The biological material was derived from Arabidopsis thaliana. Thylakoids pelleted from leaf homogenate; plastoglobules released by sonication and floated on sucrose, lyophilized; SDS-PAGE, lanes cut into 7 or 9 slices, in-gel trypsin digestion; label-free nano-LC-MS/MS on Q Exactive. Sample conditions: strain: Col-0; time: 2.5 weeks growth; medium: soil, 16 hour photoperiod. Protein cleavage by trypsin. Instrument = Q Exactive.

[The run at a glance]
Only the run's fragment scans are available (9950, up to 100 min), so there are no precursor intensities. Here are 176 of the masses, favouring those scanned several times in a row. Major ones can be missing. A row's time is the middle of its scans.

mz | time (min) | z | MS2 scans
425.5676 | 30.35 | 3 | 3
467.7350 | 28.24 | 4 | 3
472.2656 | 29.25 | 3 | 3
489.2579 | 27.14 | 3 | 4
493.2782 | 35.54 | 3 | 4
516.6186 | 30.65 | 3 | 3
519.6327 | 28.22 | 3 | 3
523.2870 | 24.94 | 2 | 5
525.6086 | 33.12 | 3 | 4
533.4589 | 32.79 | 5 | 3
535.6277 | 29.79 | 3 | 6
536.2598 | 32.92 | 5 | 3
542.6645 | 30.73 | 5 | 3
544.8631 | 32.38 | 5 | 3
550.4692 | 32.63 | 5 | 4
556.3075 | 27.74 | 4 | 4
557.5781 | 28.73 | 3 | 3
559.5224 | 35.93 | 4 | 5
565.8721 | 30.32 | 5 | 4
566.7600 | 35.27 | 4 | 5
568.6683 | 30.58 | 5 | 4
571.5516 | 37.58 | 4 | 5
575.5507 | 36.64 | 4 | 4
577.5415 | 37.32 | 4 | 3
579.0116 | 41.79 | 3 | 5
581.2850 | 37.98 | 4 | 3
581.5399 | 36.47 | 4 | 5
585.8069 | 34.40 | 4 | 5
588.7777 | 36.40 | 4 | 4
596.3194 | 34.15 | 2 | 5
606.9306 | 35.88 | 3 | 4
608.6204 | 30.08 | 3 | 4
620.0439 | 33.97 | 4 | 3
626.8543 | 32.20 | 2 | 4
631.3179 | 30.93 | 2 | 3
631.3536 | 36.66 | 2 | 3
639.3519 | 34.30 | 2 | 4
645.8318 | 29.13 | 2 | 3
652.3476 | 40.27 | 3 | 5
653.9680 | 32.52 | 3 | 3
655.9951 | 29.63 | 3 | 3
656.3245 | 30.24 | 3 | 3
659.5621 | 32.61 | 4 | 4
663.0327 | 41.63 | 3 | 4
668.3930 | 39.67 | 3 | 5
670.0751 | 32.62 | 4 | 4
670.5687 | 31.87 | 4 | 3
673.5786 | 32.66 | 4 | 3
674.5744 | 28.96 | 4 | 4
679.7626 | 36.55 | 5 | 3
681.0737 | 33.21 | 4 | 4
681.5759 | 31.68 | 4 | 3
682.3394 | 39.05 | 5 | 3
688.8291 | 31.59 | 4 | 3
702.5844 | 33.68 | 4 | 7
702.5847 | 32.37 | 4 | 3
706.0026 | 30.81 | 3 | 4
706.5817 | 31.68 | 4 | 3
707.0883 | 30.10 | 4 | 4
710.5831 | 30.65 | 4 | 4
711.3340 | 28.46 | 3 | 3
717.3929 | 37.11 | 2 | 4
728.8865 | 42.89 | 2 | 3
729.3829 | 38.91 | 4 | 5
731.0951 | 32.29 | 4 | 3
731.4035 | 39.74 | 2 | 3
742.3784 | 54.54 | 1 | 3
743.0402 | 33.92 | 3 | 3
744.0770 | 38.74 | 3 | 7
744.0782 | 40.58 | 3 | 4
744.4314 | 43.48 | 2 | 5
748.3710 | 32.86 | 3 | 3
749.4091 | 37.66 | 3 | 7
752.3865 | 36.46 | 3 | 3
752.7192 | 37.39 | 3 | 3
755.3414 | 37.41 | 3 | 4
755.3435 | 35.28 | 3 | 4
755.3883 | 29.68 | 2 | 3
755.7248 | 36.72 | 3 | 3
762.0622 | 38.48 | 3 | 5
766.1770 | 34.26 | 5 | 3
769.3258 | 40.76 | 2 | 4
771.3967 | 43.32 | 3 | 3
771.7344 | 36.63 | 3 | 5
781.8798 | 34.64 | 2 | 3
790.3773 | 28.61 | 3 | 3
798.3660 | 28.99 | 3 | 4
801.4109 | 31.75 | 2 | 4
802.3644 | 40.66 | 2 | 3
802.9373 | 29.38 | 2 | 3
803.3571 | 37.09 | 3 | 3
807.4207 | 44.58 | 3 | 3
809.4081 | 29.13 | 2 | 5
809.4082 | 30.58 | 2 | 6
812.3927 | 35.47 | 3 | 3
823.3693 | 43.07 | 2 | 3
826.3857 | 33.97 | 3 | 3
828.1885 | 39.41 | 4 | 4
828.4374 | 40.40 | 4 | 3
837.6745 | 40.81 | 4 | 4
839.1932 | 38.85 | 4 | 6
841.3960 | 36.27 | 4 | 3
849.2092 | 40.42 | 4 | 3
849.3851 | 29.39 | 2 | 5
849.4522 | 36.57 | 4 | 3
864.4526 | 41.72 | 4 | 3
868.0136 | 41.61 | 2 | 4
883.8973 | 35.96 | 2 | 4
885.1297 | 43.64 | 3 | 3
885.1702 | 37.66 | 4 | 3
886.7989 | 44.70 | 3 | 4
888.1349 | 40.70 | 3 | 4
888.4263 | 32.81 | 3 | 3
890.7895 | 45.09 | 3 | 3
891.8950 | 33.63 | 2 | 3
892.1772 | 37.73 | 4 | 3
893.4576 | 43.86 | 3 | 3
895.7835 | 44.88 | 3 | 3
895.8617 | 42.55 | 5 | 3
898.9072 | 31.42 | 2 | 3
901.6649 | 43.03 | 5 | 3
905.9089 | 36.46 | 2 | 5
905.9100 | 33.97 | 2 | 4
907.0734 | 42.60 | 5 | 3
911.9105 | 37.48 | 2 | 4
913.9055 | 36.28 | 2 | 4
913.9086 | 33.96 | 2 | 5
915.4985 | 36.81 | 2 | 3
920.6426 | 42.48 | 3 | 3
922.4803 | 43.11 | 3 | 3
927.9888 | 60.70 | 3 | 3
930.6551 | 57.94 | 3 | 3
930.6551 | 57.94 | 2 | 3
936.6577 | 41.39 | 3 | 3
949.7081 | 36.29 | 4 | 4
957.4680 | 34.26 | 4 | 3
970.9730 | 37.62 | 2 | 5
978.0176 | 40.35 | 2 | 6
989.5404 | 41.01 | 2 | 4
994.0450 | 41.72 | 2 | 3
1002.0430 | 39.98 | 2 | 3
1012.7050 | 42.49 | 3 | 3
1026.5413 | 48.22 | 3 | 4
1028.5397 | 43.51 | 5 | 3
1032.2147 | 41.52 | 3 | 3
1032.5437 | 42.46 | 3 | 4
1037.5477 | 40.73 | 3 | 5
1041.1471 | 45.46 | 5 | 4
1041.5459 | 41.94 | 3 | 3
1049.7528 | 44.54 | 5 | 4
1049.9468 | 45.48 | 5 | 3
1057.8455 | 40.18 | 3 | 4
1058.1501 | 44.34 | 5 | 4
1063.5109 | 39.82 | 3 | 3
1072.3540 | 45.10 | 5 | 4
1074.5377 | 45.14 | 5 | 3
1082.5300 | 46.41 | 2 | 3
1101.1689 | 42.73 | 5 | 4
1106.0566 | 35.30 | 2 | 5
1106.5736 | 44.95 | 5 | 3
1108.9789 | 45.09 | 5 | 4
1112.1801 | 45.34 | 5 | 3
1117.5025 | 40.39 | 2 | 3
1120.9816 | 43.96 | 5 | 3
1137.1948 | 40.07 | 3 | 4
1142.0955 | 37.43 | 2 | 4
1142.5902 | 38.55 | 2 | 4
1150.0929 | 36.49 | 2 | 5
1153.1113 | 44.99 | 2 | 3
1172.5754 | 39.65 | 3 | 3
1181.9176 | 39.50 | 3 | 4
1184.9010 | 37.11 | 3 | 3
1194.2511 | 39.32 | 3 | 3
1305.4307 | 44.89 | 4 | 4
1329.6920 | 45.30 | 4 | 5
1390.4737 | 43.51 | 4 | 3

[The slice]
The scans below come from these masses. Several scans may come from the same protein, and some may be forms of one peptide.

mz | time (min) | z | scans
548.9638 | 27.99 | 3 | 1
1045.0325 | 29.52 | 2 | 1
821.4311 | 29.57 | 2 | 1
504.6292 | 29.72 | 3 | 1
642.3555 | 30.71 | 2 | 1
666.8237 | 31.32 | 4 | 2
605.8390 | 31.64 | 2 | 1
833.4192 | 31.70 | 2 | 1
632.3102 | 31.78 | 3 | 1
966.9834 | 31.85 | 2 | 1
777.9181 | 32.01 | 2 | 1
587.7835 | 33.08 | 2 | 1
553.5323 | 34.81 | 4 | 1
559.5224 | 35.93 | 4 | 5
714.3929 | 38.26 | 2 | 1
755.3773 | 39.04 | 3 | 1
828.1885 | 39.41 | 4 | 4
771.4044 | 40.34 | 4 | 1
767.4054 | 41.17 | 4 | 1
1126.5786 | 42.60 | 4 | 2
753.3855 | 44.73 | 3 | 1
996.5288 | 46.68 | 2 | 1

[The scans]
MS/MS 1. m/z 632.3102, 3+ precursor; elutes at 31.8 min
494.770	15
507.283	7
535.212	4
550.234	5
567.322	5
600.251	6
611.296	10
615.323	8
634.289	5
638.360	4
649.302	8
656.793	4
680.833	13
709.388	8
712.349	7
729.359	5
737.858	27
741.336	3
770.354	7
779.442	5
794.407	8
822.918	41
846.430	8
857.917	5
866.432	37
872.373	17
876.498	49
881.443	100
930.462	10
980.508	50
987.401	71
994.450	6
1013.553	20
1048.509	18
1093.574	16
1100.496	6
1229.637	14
Proposed peptide: YSGLNMTDHPQYITVR (99%)
Ion assignments:
507.28  y_8(2+)
550.23  b_10-NH3(2+)
615.32  y_10(2+)
680.83  y_11(2+)
729.36  y_12-NH3(2+)
737.86  y_12(2+)
779.44  y_6
794.41  y_13(2+)
822.92  y_14(2+)
857.92  y_15-NH3(2+)
866.43  y_15(2+)
876.50  y_7
1013.55  y_8
1229.64  y_10

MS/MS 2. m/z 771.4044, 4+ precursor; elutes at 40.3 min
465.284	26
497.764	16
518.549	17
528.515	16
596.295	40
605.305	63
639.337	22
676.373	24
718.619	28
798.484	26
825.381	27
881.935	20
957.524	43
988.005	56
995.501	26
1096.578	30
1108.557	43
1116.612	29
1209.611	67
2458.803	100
Proposed peptide: IITHPNFNGNTLDNDIM(+15.99)LIKLSSPATLN (55%); or IITHPNFNGNTLDNDIMLIKLSSP(+15.99)ATLN (5%); or something else (40%)
Ion assignments (best match):
465.28  b_4
497.76  b_9(2+)
596.30  b_11-H2O(2+)
605.31  b_11(2+)
676.37  b_6
825.38  b_15-NH3(2+)
881.94  b_16-NH3(2+)
988.01  y_18(2+)
1108.56  b_10
1209.61  b_11

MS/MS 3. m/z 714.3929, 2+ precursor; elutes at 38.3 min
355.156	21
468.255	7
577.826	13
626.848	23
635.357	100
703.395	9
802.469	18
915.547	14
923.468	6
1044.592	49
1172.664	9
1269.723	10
Proposed peptide: SAPQELVQEVLSK (99%)
Ion assignments:
577.83  y_10-H2O(2+)
626.85  y_11-NH3(2+)
635.36  y_11(2+)
703.40  y_6
802.47  y_7
915.55  y_8
1044.59  y_9
1172.66  y_10
1269.72  y_11

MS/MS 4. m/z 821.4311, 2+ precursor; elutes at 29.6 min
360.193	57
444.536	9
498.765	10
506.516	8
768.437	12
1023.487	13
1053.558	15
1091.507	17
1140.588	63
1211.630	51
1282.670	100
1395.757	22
Proposed peptide: M(+15.99)VLAASGVEHEELLK (65%); or M(+15.99)VLAASGIDHEELLK (25%)
Ion assignments (best match):
360.19  b_3
498.77  y_8(2+)
768.44  y_6
1053.56  y_9
1140.59  y_10
1211.63  y_11
1282.67  y_12
1395.76  y_13

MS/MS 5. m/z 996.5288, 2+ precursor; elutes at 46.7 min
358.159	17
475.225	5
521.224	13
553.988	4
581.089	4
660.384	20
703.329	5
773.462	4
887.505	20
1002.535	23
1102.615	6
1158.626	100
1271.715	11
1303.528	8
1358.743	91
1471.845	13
Proposed peptide: DIEYLSIGVDNLPLFAGR (99%)
Ion assignments:
358.16  b_3
521.22  b_4
660.38  y_6
703.33  b_6-H2O
773.46  y_7
887.51  y_8
1002.54  y_9
1158.63  y_11
1271.72  y_12
1358.74  y_13
1471.85  y_14

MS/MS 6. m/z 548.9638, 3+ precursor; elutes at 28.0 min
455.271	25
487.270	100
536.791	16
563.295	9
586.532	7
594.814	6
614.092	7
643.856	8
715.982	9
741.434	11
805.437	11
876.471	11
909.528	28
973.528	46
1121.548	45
Proposed peptide: TGSIVDVPAGK(+57.02)AM(+15.99)LGR (40%); or something else (60%)
Ion assignments:
455.27  y_9-CH4SO(2+)
487.27  y_9(2+)
536.79  y_10(2+)
563.30  y_5
643.86  y_12(2+)
741.43  y_7-CH4SO
805.44  y_7
876.47  y_8
909.53  y_9-CH4SO
973.53  y_9

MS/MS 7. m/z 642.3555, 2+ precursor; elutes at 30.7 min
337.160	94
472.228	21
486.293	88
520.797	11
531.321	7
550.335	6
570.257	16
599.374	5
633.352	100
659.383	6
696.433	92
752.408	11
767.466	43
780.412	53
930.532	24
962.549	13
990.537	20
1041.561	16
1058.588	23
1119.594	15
Proposed peptide: QPQYAPLPIEK (99%)
Ion assignments:
486.29  y_4
520.80  y_9-H2O(2+)
599.37  y_5
633.35  p-H2O(2+)
696.43  y_6
767.47  y_7
780.41  b_7-H2O
930.53  y_8
990.54  b_9-H2O
1041.56  y_9-NH3
1058.59  y_9
1119.59  b_10-H2O

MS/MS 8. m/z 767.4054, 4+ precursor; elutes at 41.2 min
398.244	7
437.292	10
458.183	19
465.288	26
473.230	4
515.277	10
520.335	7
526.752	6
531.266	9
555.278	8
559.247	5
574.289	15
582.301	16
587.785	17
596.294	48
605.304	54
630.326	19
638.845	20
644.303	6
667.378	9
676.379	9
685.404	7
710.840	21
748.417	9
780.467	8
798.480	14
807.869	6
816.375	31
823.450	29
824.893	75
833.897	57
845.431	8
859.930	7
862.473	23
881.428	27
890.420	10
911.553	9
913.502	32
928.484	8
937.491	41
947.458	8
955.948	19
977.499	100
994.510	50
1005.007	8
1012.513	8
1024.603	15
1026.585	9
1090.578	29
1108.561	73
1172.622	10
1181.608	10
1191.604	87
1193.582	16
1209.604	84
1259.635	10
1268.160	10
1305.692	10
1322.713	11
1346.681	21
Proposed peptide: IITHPNFNGNTLDNDIMLIKLSSPATLN (90%)
Ion assignments:
465.29  b_4
515.28  y_5
596.29  b_11-H2O(2+)
605.30  b_11(2+)
676.38  b_6
710.84  b_13-NH3(2+)
823.45  b_7
824.89  b_15-H2O(2+)
833.90  b_15(2+)
881.43  b_16-H2O(2+)
913.50  y_9-NH3
937.49  b_8
947.46  b_17-NH3(2+)
955.95  b_17(2+)
977.50  b_9-NH3
994.51  b_9
1012.51  b_18(2+)
1026.59  y_10-NH3
1108.56  b_10
1181.61  a_11
1191.60  b_11-H2O
1209.60  b_11
1268.16  b_23-NH3(2+)

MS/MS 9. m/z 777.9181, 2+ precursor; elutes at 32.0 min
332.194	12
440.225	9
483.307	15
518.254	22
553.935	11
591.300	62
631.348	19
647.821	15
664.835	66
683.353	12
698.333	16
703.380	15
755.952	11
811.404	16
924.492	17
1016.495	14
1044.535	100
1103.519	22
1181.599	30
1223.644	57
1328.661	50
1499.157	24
Proposed peptide: LIFHGDQILGEANK (99%)
Ion assignments:
332.19  y_3
518.25  y_5
591.30  y_11(2+)
631.35  y_6
664.84  y_12(2+)
683.35  b_6
811.40  b_7
924.49  b_8
1044.54  y_10
1181.60  y_11
1223.64  b_11
1328.66  y_12

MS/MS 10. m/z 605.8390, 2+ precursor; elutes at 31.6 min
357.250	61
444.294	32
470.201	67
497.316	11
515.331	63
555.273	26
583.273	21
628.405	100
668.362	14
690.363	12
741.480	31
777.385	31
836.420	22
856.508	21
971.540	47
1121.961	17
Proposed peptide: (-17.03)-QKDDILASPIK (99%)
Ion assignments:
357.25  y_3
497.32  y_5-H2O
555.27  a_5
583.27  b_5
628.41  y_6
741.48  y_7
836.42  b_8-H2O
856.51  y_8
971.54  y_9

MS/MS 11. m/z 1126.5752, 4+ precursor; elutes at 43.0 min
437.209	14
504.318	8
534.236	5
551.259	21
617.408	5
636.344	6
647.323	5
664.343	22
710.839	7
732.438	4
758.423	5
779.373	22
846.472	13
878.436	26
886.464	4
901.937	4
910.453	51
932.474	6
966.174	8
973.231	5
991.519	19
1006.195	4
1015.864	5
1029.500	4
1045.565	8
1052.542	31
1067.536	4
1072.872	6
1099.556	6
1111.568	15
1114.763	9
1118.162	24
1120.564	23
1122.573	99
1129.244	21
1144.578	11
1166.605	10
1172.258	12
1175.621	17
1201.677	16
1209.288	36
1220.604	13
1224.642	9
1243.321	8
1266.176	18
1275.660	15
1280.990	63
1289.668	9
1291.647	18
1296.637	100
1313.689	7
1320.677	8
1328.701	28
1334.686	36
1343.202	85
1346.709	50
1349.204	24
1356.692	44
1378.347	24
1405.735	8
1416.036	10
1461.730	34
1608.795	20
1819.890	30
Proposed peptide: LGEHNIDVLEGNEQFINAAKIIT(+27.99)HPNFNGNTLDNDIMLIK (30%); or something else (70%)
Ion assignments:
437.21  b_4
504.32  y_4
534.24  b_5-NH3
551.26  b_5
617.41  y_5
636.34  y_11-H2O(2+)
647.32  b_6-NH3
664.34  b_6
710.84  b_13(2+)
732.44  y_6
779.37  b_7
846.47  y_7
878.44  b_8
966.17  b_26(3+)
991.52  b_9
1099.56  y_19(2+)
1120.56  b_10
1144.58  b_21-H2O(2+)
1175.62  y_10
1209.29  y_32(3+)
1289.67  y_11
1291.65  b_12
1328.70  y_12-H2O
1334.69  b_24-NH3(2+)
1343.20  b_24(2+)
1346.71  y_12

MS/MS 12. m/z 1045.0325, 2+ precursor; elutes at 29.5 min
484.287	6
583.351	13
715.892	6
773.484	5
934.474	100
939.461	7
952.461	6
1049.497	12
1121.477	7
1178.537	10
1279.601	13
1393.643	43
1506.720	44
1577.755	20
Proposed peptide: VIVEAALNTEDPQYQDKR (90%)
Ion assignments:
583.35  b_6
934.47  y_7
1049.50  y_8
1178.54  y_9
1279.60  y_10
1393.64  y_11
1506.72  y_12
1577.76  y_13

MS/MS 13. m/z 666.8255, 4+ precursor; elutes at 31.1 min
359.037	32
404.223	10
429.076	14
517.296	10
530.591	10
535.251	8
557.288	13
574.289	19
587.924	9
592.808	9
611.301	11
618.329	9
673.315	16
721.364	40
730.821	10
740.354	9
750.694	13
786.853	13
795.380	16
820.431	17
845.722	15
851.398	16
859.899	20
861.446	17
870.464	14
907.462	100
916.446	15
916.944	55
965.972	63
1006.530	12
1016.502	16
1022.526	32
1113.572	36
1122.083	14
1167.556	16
Proposed peptide: YDQDVIVLESHDHPGGAAHSFEIK (90%)
Ion assignments:
530.59  y_15(3+)
557.29  y_11(2+)
611.30  y_17(3+)
786.85  y_15-NH3(2+)
795.38  y_15(2+)
851.40  y_16-NH3(2+)
859.90  y_16(2+)
916.45  y_17(2+)
965.97  y_18(2+)
1016.50  y_10
1022.53  y_19(2+)
1113.57  y_11

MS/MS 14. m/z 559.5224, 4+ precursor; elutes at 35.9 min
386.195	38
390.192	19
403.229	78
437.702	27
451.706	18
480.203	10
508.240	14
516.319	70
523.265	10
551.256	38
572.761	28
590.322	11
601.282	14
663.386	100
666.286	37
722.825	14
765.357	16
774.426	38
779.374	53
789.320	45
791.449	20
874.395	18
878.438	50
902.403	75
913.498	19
Proposed peptide: no peptide assigned

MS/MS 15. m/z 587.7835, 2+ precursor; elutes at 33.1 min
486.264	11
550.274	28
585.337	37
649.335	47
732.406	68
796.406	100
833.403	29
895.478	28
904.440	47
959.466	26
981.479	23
Proposed peptide: GASYFVM(+15.99)DLR (90%)
Ion assignments:
486.26  y_4-CH4SO
550.27  y_4
585.34  y_5-CH4SO
649.34  y_5
732.41  y_6-CH4SO
796.41  y_6
959.47  y_7

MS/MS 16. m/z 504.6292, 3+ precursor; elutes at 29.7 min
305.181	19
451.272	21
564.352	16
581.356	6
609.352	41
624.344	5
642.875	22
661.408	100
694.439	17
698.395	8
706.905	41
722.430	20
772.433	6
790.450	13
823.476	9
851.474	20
Proposed peptide: VQRPQIEPIIYR (99%)
Ion assignments:
305.18  b_5(2+)
451.27  y_3
564.35  y_4
581.36  a_5
609.35  b_5
642.88  y_10(2+)
661.41  y_5
694.44  a_6
698.40  y_11-NH3(2+)
706.91  y_11(2+)
722.43  b_6
772.43  y_6-H2O
790.45  y_6
823.48  a_7
851.47  b_7

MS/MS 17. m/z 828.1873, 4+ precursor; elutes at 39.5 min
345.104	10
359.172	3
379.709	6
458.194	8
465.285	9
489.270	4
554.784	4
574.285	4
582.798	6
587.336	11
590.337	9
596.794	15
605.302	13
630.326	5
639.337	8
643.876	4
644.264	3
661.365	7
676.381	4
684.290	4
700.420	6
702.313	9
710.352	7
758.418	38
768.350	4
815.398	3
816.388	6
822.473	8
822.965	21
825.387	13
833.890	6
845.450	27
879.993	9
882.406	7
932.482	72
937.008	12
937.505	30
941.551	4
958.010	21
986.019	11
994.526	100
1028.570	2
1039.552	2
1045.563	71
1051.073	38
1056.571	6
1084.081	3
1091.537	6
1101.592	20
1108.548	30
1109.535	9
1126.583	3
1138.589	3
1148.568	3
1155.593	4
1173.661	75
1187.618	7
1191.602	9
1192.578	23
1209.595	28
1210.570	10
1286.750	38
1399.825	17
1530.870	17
Compared with scan 8, this peptide measures about 243.13 Da heavier. Recurring here: scan 8's b_4, b_6, b_8, b_9, b_10, b_11, b_11(2+) and b_15(2+). Moved by the same mass: scan 8's y_5 to 758.42 (y_7 here).
Proposed peptide: IITHPNFNGNTLDNDIMLIKLSSPATLNSR (99%)
Ion assignments:
345.10  DND internal
359.17  y_3-NH3
379.71  y_7(2+)
465.29  b_4
489.27  y_4
554.78  b_10(2+)
587.34  y_11(2+)
590.34  y_5
596.79  b_11-NH3(2+)
605.30  b_11(2+)
643.88  y_12(2+)
661.37  y_6
676.38  b_6
700.42  y_13(2+)
710.35  b_13-H2O(2+)
758.42  y_7
822.47  y_15(2+)
825.39  b_15-NH3(2+)
833.89  b_15(2+)
845.45  y_8
879.99  y_16(2+)
932.48  y_9
937.01  y_17(2+)
937.51  b_8
986.02  y_18-NH3(2+)
994.53  b_9
1045.56  y_10
1051.07  y_19(2+)
1091.54  b_10-NH3
1101.59  y_20(2+)
1108.55  b_10
1173.66  y_11
1191.60  b_11-H2O
1192.58  b_11-NH3
1209.60  b_11
1286.75  y_12
1399.83  y_13
1530.87  y_14

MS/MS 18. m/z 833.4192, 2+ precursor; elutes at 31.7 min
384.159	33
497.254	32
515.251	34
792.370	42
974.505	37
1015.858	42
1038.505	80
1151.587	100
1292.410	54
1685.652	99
Proposed peptide: AGGSEILFVQM(+15.99)QQNK (60%); or something else (40%)
Ion assignments:
515.25  b_6
792.37  y_6
974.51  y_8-CH4SO
1038.51  y_8
1151.59  y_9

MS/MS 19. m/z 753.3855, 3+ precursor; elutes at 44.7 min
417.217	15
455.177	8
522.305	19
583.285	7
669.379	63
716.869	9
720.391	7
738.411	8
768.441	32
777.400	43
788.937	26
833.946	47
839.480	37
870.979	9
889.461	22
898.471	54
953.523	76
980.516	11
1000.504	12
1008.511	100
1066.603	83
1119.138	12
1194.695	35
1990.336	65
Proposed peptide: ELGYELDDEKLNAVFSLFR (99%)
Ion assignments:
522.31  y_4
669.38  y_5
768.44  y_6
777.40  y_13(2+)
833.95  y_14(2+)
839.48  y_7
889.46  y_15-H2O(2+)
898.47  y_15(2+)
953.52  y_8
1008.51  y_17(2+)
1066.60  y_9
1194.70  y_10

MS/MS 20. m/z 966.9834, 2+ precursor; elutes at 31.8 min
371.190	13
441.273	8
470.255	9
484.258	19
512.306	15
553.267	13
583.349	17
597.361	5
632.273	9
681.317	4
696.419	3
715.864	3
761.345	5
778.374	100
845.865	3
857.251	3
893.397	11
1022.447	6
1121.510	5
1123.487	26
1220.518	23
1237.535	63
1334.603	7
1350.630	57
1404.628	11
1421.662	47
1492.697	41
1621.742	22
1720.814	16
Relative to scan 12, the neutral mass is about 156.10 Da lighter. Recurring here: that scan's b_6. Moved by the same mass: scan 12's y_7 to 778.37 (y_6 here), y_8 to 893.40 (y_7 here), y_9 to 1022.45 (y_8 here), y_10 to 1123.49 (y_9 here), y_11 to 1237.54 (y_10 here).
Proposed peptide: VIVEAALNTEDPQYQDK (99%)
Ion assignments:
441.27  b_4
512.31  b_5
553.27  y_4
583.35  b_6
632.27  PQYQD internal
681.32  y_5
761.35  y_6-NH3
778.37  y_6
893.40  y_7
1022.45  y_8
1123.49  y_9
1220.52  y_10-NH3
1237.54  y_10
1350.63  y_11
1404.63  y_12-NH3
1421.66  y_12
1492.70  y_13
1621.74  y_14
1720.81  y_15

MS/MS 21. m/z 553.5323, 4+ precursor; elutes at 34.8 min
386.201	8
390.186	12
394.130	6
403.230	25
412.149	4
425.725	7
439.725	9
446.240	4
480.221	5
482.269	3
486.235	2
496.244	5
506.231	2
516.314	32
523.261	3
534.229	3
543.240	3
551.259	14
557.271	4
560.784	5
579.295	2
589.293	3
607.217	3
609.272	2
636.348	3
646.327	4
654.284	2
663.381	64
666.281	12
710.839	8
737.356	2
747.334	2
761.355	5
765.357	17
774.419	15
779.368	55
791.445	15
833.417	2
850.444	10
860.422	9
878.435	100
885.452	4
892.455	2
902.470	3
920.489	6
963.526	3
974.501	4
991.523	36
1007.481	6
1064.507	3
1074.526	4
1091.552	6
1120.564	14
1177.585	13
Proposed peptide: LGEHNIDVLEGNEQFINAAK (99%)
Ion assignments:
386.20  y_4-NH3
390.19  b_7(2+)
403.23  y_4
439.73  b_8(2+)
446.24  FINA internal
480.22  HNID internal
516.31  y_5
523.26  a_5
534.23  b_5-NH3
551.26  b_5
560.78  b_10(2+)
589.29  b_11(2+)
646.33  b_12(2+)
663.38  y_6
710.84  b_13(2+)
761.36  b_7-H2O
774.42  y_7-NH3
779.37  b_7
791.45  y_7
850.44  a_8
860.42  b_8-H2O
878.44  b_8
902.47  y_8-H2O
920.49  y_8
963.53  a_9
974.50  b_9-NH3
991.52  b_9
1074.53  y_10-NH3
1091.55  y_10
1120.56  b_10
1177.59  b_11

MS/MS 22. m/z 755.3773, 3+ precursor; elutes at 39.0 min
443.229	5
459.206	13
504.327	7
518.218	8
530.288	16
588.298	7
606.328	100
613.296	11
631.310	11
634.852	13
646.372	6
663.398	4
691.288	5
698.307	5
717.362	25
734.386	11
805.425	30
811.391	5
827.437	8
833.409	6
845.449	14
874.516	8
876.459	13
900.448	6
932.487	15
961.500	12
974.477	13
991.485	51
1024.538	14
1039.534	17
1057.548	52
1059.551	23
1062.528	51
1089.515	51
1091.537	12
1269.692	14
Proposed peptide: TSNSQLTLEDIADAAQPSGAFK (99%)
Ion assignments:
443.23  NSQL internal
518.22  b_5
588.30  y_12(2+)
606.33  y_6
613.30  b_6-H2O
631.31  b_6
717.36  y_7-NH3
734.39  y_7
805.43  y_8
827.44  b_8-H2O
845.45  b_8
876.46  y_9
974.48  b_9
991.49  y_10
1062.53  y_11
1089.52  b_10

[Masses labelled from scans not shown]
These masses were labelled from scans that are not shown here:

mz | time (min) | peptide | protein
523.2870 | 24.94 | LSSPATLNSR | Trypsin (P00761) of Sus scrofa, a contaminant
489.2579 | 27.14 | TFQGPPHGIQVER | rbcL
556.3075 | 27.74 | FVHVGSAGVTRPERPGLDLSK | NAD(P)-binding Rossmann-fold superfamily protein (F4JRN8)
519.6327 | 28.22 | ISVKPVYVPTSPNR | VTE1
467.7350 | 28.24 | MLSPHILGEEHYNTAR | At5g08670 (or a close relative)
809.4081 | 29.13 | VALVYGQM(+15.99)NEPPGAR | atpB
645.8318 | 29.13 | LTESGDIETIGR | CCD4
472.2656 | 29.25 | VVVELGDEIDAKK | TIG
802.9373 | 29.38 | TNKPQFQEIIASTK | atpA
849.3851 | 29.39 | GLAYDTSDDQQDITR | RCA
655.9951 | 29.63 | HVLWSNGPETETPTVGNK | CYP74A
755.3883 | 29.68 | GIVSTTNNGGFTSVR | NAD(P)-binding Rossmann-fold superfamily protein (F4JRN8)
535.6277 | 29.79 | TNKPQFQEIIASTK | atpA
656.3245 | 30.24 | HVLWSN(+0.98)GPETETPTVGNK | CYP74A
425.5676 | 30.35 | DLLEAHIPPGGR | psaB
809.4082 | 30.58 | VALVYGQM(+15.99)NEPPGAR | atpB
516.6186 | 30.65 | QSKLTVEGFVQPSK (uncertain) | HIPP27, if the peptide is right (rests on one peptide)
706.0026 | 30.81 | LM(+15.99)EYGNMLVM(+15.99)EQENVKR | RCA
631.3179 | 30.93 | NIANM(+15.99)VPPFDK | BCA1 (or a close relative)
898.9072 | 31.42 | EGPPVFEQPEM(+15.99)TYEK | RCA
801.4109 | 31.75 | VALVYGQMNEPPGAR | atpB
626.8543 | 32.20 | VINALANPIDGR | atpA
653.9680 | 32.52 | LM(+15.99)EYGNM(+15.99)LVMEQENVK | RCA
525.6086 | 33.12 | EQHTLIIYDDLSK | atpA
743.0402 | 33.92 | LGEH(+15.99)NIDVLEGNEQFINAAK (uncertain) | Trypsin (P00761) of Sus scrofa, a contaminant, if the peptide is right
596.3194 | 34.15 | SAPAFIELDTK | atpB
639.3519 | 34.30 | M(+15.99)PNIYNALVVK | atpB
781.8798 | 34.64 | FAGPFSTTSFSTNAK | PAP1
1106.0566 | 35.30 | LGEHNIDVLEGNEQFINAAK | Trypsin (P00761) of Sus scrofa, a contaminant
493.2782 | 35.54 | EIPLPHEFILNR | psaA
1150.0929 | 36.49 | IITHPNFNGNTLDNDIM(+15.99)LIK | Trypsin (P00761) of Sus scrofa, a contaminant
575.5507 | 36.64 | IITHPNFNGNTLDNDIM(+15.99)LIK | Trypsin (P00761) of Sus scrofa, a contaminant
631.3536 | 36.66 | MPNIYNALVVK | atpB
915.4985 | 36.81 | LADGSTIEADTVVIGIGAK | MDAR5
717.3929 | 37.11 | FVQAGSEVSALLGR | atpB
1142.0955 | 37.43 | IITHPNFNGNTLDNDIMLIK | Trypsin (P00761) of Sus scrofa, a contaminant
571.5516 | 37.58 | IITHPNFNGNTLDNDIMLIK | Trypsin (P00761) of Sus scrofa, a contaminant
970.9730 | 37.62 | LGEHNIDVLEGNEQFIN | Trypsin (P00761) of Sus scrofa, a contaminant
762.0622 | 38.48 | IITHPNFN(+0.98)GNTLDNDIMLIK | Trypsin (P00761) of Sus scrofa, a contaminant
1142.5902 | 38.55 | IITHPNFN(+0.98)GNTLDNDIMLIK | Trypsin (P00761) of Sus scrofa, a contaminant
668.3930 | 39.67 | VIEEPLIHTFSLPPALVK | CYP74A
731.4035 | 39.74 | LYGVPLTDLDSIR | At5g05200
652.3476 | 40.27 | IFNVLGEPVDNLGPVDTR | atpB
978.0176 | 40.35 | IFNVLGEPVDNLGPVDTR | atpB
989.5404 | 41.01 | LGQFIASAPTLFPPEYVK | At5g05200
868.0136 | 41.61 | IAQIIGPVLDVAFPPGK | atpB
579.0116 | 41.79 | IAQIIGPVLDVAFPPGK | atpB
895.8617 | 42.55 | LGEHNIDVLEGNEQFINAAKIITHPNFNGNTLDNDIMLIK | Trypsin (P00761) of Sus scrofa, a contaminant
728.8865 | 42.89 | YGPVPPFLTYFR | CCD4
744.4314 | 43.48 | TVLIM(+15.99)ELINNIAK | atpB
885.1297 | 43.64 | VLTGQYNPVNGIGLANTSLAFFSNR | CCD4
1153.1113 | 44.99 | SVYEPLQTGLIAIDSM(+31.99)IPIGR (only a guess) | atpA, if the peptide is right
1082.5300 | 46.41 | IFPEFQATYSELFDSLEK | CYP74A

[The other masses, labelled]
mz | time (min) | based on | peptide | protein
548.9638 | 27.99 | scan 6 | TGSIVDVPAGK(+57.02)AM(+15.99)LGR (only a guess) | ATPA, if the peptide is right
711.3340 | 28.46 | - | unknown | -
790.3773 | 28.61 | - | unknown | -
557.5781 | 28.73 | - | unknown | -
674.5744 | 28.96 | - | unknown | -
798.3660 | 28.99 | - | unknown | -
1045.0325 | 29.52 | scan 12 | VIVEAALNTEDPQYQDKR | COP9 signalosome complex subunit 3 (A0A7G2FEI6)
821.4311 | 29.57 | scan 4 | M(+15.99)VLAASGVEHEELLK (uncertain) | MPPalpha1, if the peptide is right
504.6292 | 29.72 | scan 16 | VQRPQIEPIIYR | ABC1K1
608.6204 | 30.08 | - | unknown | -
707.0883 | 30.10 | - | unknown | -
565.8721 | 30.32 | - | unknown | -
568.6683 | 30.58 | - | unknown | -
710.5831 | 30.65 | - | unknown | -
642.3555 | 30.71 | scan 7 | QPQYAPLPIEK | ATPA
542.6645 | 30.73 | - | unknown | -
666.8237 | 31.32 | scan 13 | YDQDVIVLESHDHPGGAAHSFEIK | T8L23.23
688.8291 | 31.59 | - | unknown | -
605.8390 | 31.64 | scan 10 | (-17.03)-QKDDILASPIK | CTPA1
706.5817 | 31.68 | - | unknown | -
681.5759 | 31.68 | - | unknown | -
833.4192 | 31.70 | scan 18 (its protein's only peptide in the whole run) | AGGSEILFVQM(+15.99)QQNK (uncertain) | LUT2, if the peptide is right (rests on one peptide)
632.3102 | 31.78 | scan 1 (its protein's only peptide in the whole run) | YSGLNMTDHPQYITVR | HCAR (rests on one peptide)
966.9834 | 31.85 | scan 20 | VIVEAALNTEDPQYQDK | COP9 signalosome complex subunit 3 (A0A7G2FEI6)
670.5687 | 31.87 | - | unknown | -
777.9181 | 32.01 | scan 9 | LIFHGDQILGEANK | BAM5
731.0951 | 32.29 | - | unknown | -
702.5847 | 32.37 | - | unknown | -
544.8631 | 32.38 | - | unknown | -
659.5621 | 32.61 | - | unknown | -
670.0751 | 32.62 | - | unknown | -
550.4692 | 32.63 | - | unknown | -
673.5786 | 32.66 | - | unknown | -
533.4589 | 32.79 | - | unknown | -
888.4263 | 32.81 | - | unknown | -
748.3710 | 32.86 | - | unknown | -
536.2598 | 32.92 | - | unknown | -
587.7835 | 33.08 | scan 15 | GASYFVM(+15.99)DLR | CTPA1
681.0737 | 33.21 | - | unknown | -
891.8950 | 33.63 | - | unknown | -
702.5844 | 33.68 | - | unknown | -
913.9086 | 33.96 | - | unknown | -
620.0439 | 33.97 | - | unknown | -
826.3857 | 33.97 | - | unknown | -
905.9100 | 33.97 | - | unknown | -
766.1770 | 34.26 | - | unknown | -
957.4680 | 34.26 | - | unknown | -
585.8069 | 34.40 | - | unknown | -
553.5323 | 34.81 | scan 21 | LGEHNIDVLEGNEQFINAAK | Trypsin (P00761) of Sus scrofa, a contaminant
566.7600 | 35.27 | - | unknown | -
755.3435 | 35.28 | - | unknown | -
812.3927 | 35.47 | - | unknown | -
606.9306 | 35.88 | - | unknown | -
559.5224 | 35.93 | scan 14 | unknown | -
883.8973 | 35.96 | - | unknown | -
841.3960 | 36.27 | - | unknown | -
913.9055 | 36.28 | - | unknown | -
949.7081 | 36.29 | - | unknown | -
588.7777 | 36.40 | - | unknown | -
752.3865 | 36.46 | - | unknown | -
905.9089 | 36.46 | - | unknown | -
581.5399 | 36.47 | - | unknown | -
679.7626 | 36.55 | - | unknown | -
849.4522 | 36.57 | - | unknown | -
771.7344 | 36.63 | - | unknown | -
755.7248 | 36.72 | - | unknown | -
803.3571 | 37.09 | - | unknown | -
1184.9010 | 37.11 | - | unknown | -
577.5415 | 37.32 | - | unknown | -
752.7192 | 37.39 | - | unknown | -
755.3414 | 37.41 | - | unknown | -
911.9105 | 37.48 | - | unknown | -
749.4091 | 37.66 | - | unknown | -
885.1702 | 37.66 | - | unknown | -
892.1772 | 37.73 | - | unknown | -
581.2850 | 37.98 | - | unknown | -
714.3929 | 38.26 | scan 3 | SAPQELVQEVLSK | BAM5
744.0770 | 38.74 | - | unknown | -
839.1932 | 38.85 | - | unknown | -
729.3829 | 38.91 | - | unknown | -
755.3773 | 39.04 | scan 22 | TSNSQLTLEDIADAAQPSGAFK | BAM5
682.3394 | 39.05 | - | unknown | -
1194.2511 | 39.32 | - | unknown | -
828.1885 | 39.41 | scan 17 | IITHPNFNGNTLDNDIMLIKLSSPATLNSR | Trypsin (P00761) of Sus scrofa, a contaminant
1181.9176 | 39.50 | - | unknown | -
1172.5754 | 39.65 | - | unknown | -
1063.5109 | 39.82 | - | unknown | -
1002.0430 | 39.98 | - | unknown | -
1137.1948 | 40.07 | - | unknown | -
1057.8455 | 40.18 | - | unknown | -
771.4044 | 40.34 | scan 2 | IITHPNFNGNTLDNDIM(+15.99)LIKLSSPATLN (uncertain) | Trypsin (P00761) of Sus scrofa, a contaminant, if the peptide is right
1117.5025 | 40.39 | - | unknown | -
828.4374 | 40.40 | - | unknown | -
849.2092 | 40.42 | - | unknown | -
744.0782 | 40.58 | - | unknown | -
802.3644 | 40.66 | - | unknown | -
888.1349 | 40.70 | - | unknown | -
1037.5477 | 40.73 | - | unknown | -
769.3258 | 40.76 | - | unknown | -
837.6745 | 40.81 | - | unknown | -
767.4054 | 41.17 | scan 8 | IITHPNFNGNTLDNDIMLIKLSSPATLN | Trypsin (P00761) of Sus scrofa, a contaminant
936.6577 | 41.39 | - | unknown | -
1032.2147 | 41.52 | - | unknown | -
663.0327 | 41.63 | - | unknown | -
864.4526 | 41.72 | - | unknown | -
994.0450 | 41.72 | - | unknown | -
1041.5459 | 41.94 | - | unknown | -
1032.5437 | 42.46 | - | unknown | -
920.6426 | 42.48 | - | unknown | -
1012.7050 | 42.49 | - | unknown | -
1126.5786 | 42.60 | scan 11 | LGEHNIDVLEGNEQFINAAKIIT(+27.99)HPNFNGNTLDNDIMLIK (only a guess) | Trypsin (P00761) of Sus scrofa, a contaminant, if the peptide is right
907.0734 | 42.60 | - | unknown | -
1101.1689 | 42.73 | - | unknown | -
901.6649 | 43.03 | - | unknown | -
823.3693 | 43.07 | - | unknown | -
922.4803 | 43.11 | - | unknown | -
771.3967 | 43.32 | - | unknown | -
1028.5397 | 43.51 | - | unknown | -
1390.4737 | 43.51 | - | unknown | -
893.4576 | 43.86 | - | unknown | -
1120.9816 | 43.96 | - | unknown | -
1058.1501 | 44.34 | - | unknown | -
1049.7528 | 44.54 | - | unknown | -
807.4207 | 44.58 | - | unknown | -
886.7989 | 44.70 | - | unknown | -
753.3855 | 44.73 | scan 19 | ELGYELDDEKLNAVFSLFR | MAM1 (or a close relative)
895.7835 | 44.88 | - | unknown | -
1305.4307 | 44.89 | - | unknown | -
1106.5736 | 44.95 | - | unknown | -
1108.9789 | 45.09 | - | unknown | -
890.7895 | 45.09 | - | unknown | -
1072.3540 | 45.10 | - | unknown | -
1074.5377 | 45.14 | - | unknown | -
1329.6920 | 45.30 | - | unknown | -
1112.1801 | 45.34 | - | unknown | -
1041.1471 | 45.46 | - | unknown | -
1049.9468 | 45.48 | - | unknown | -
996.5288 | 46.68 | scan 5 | DIEYLSIGVDNLPLFAGR | BAM5
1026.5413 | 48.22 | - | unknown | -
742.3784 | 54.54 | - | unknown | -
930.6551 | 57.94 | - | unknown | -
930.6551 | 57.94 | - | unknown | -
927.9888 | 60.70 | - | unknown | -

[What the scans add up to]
- Scans 3, 5, 9 and 22: 4 peptides of Beta-amylase 5 (BAM5, P25853). These scans cover residues 134-151, 273-286, 360-372 and 466-487 of its 498 residues.
- Scans 8, 17 and 21: 3 peptides of Trypsin (P00761, Sus scrofa), a common contaminant. These scans cover residues 58-107 of its 231 residues. Scans 2 and 11 may belong here too.
- Scans 10 and 15: 2 peptides of Carboxyl-terminal-processing peptidase 1, chloroplastic (CTPA1, F4KHG6). These scans cover residues 150-160 and 334-343 of its 489 residues.
- Scans 12 and 20: 2 peptides of COP9 signalosome complex subunit 3 (AT9943_LOCUS19111, A0A7G2FEI6). These scans cover residues 760-777 of its 921 residues.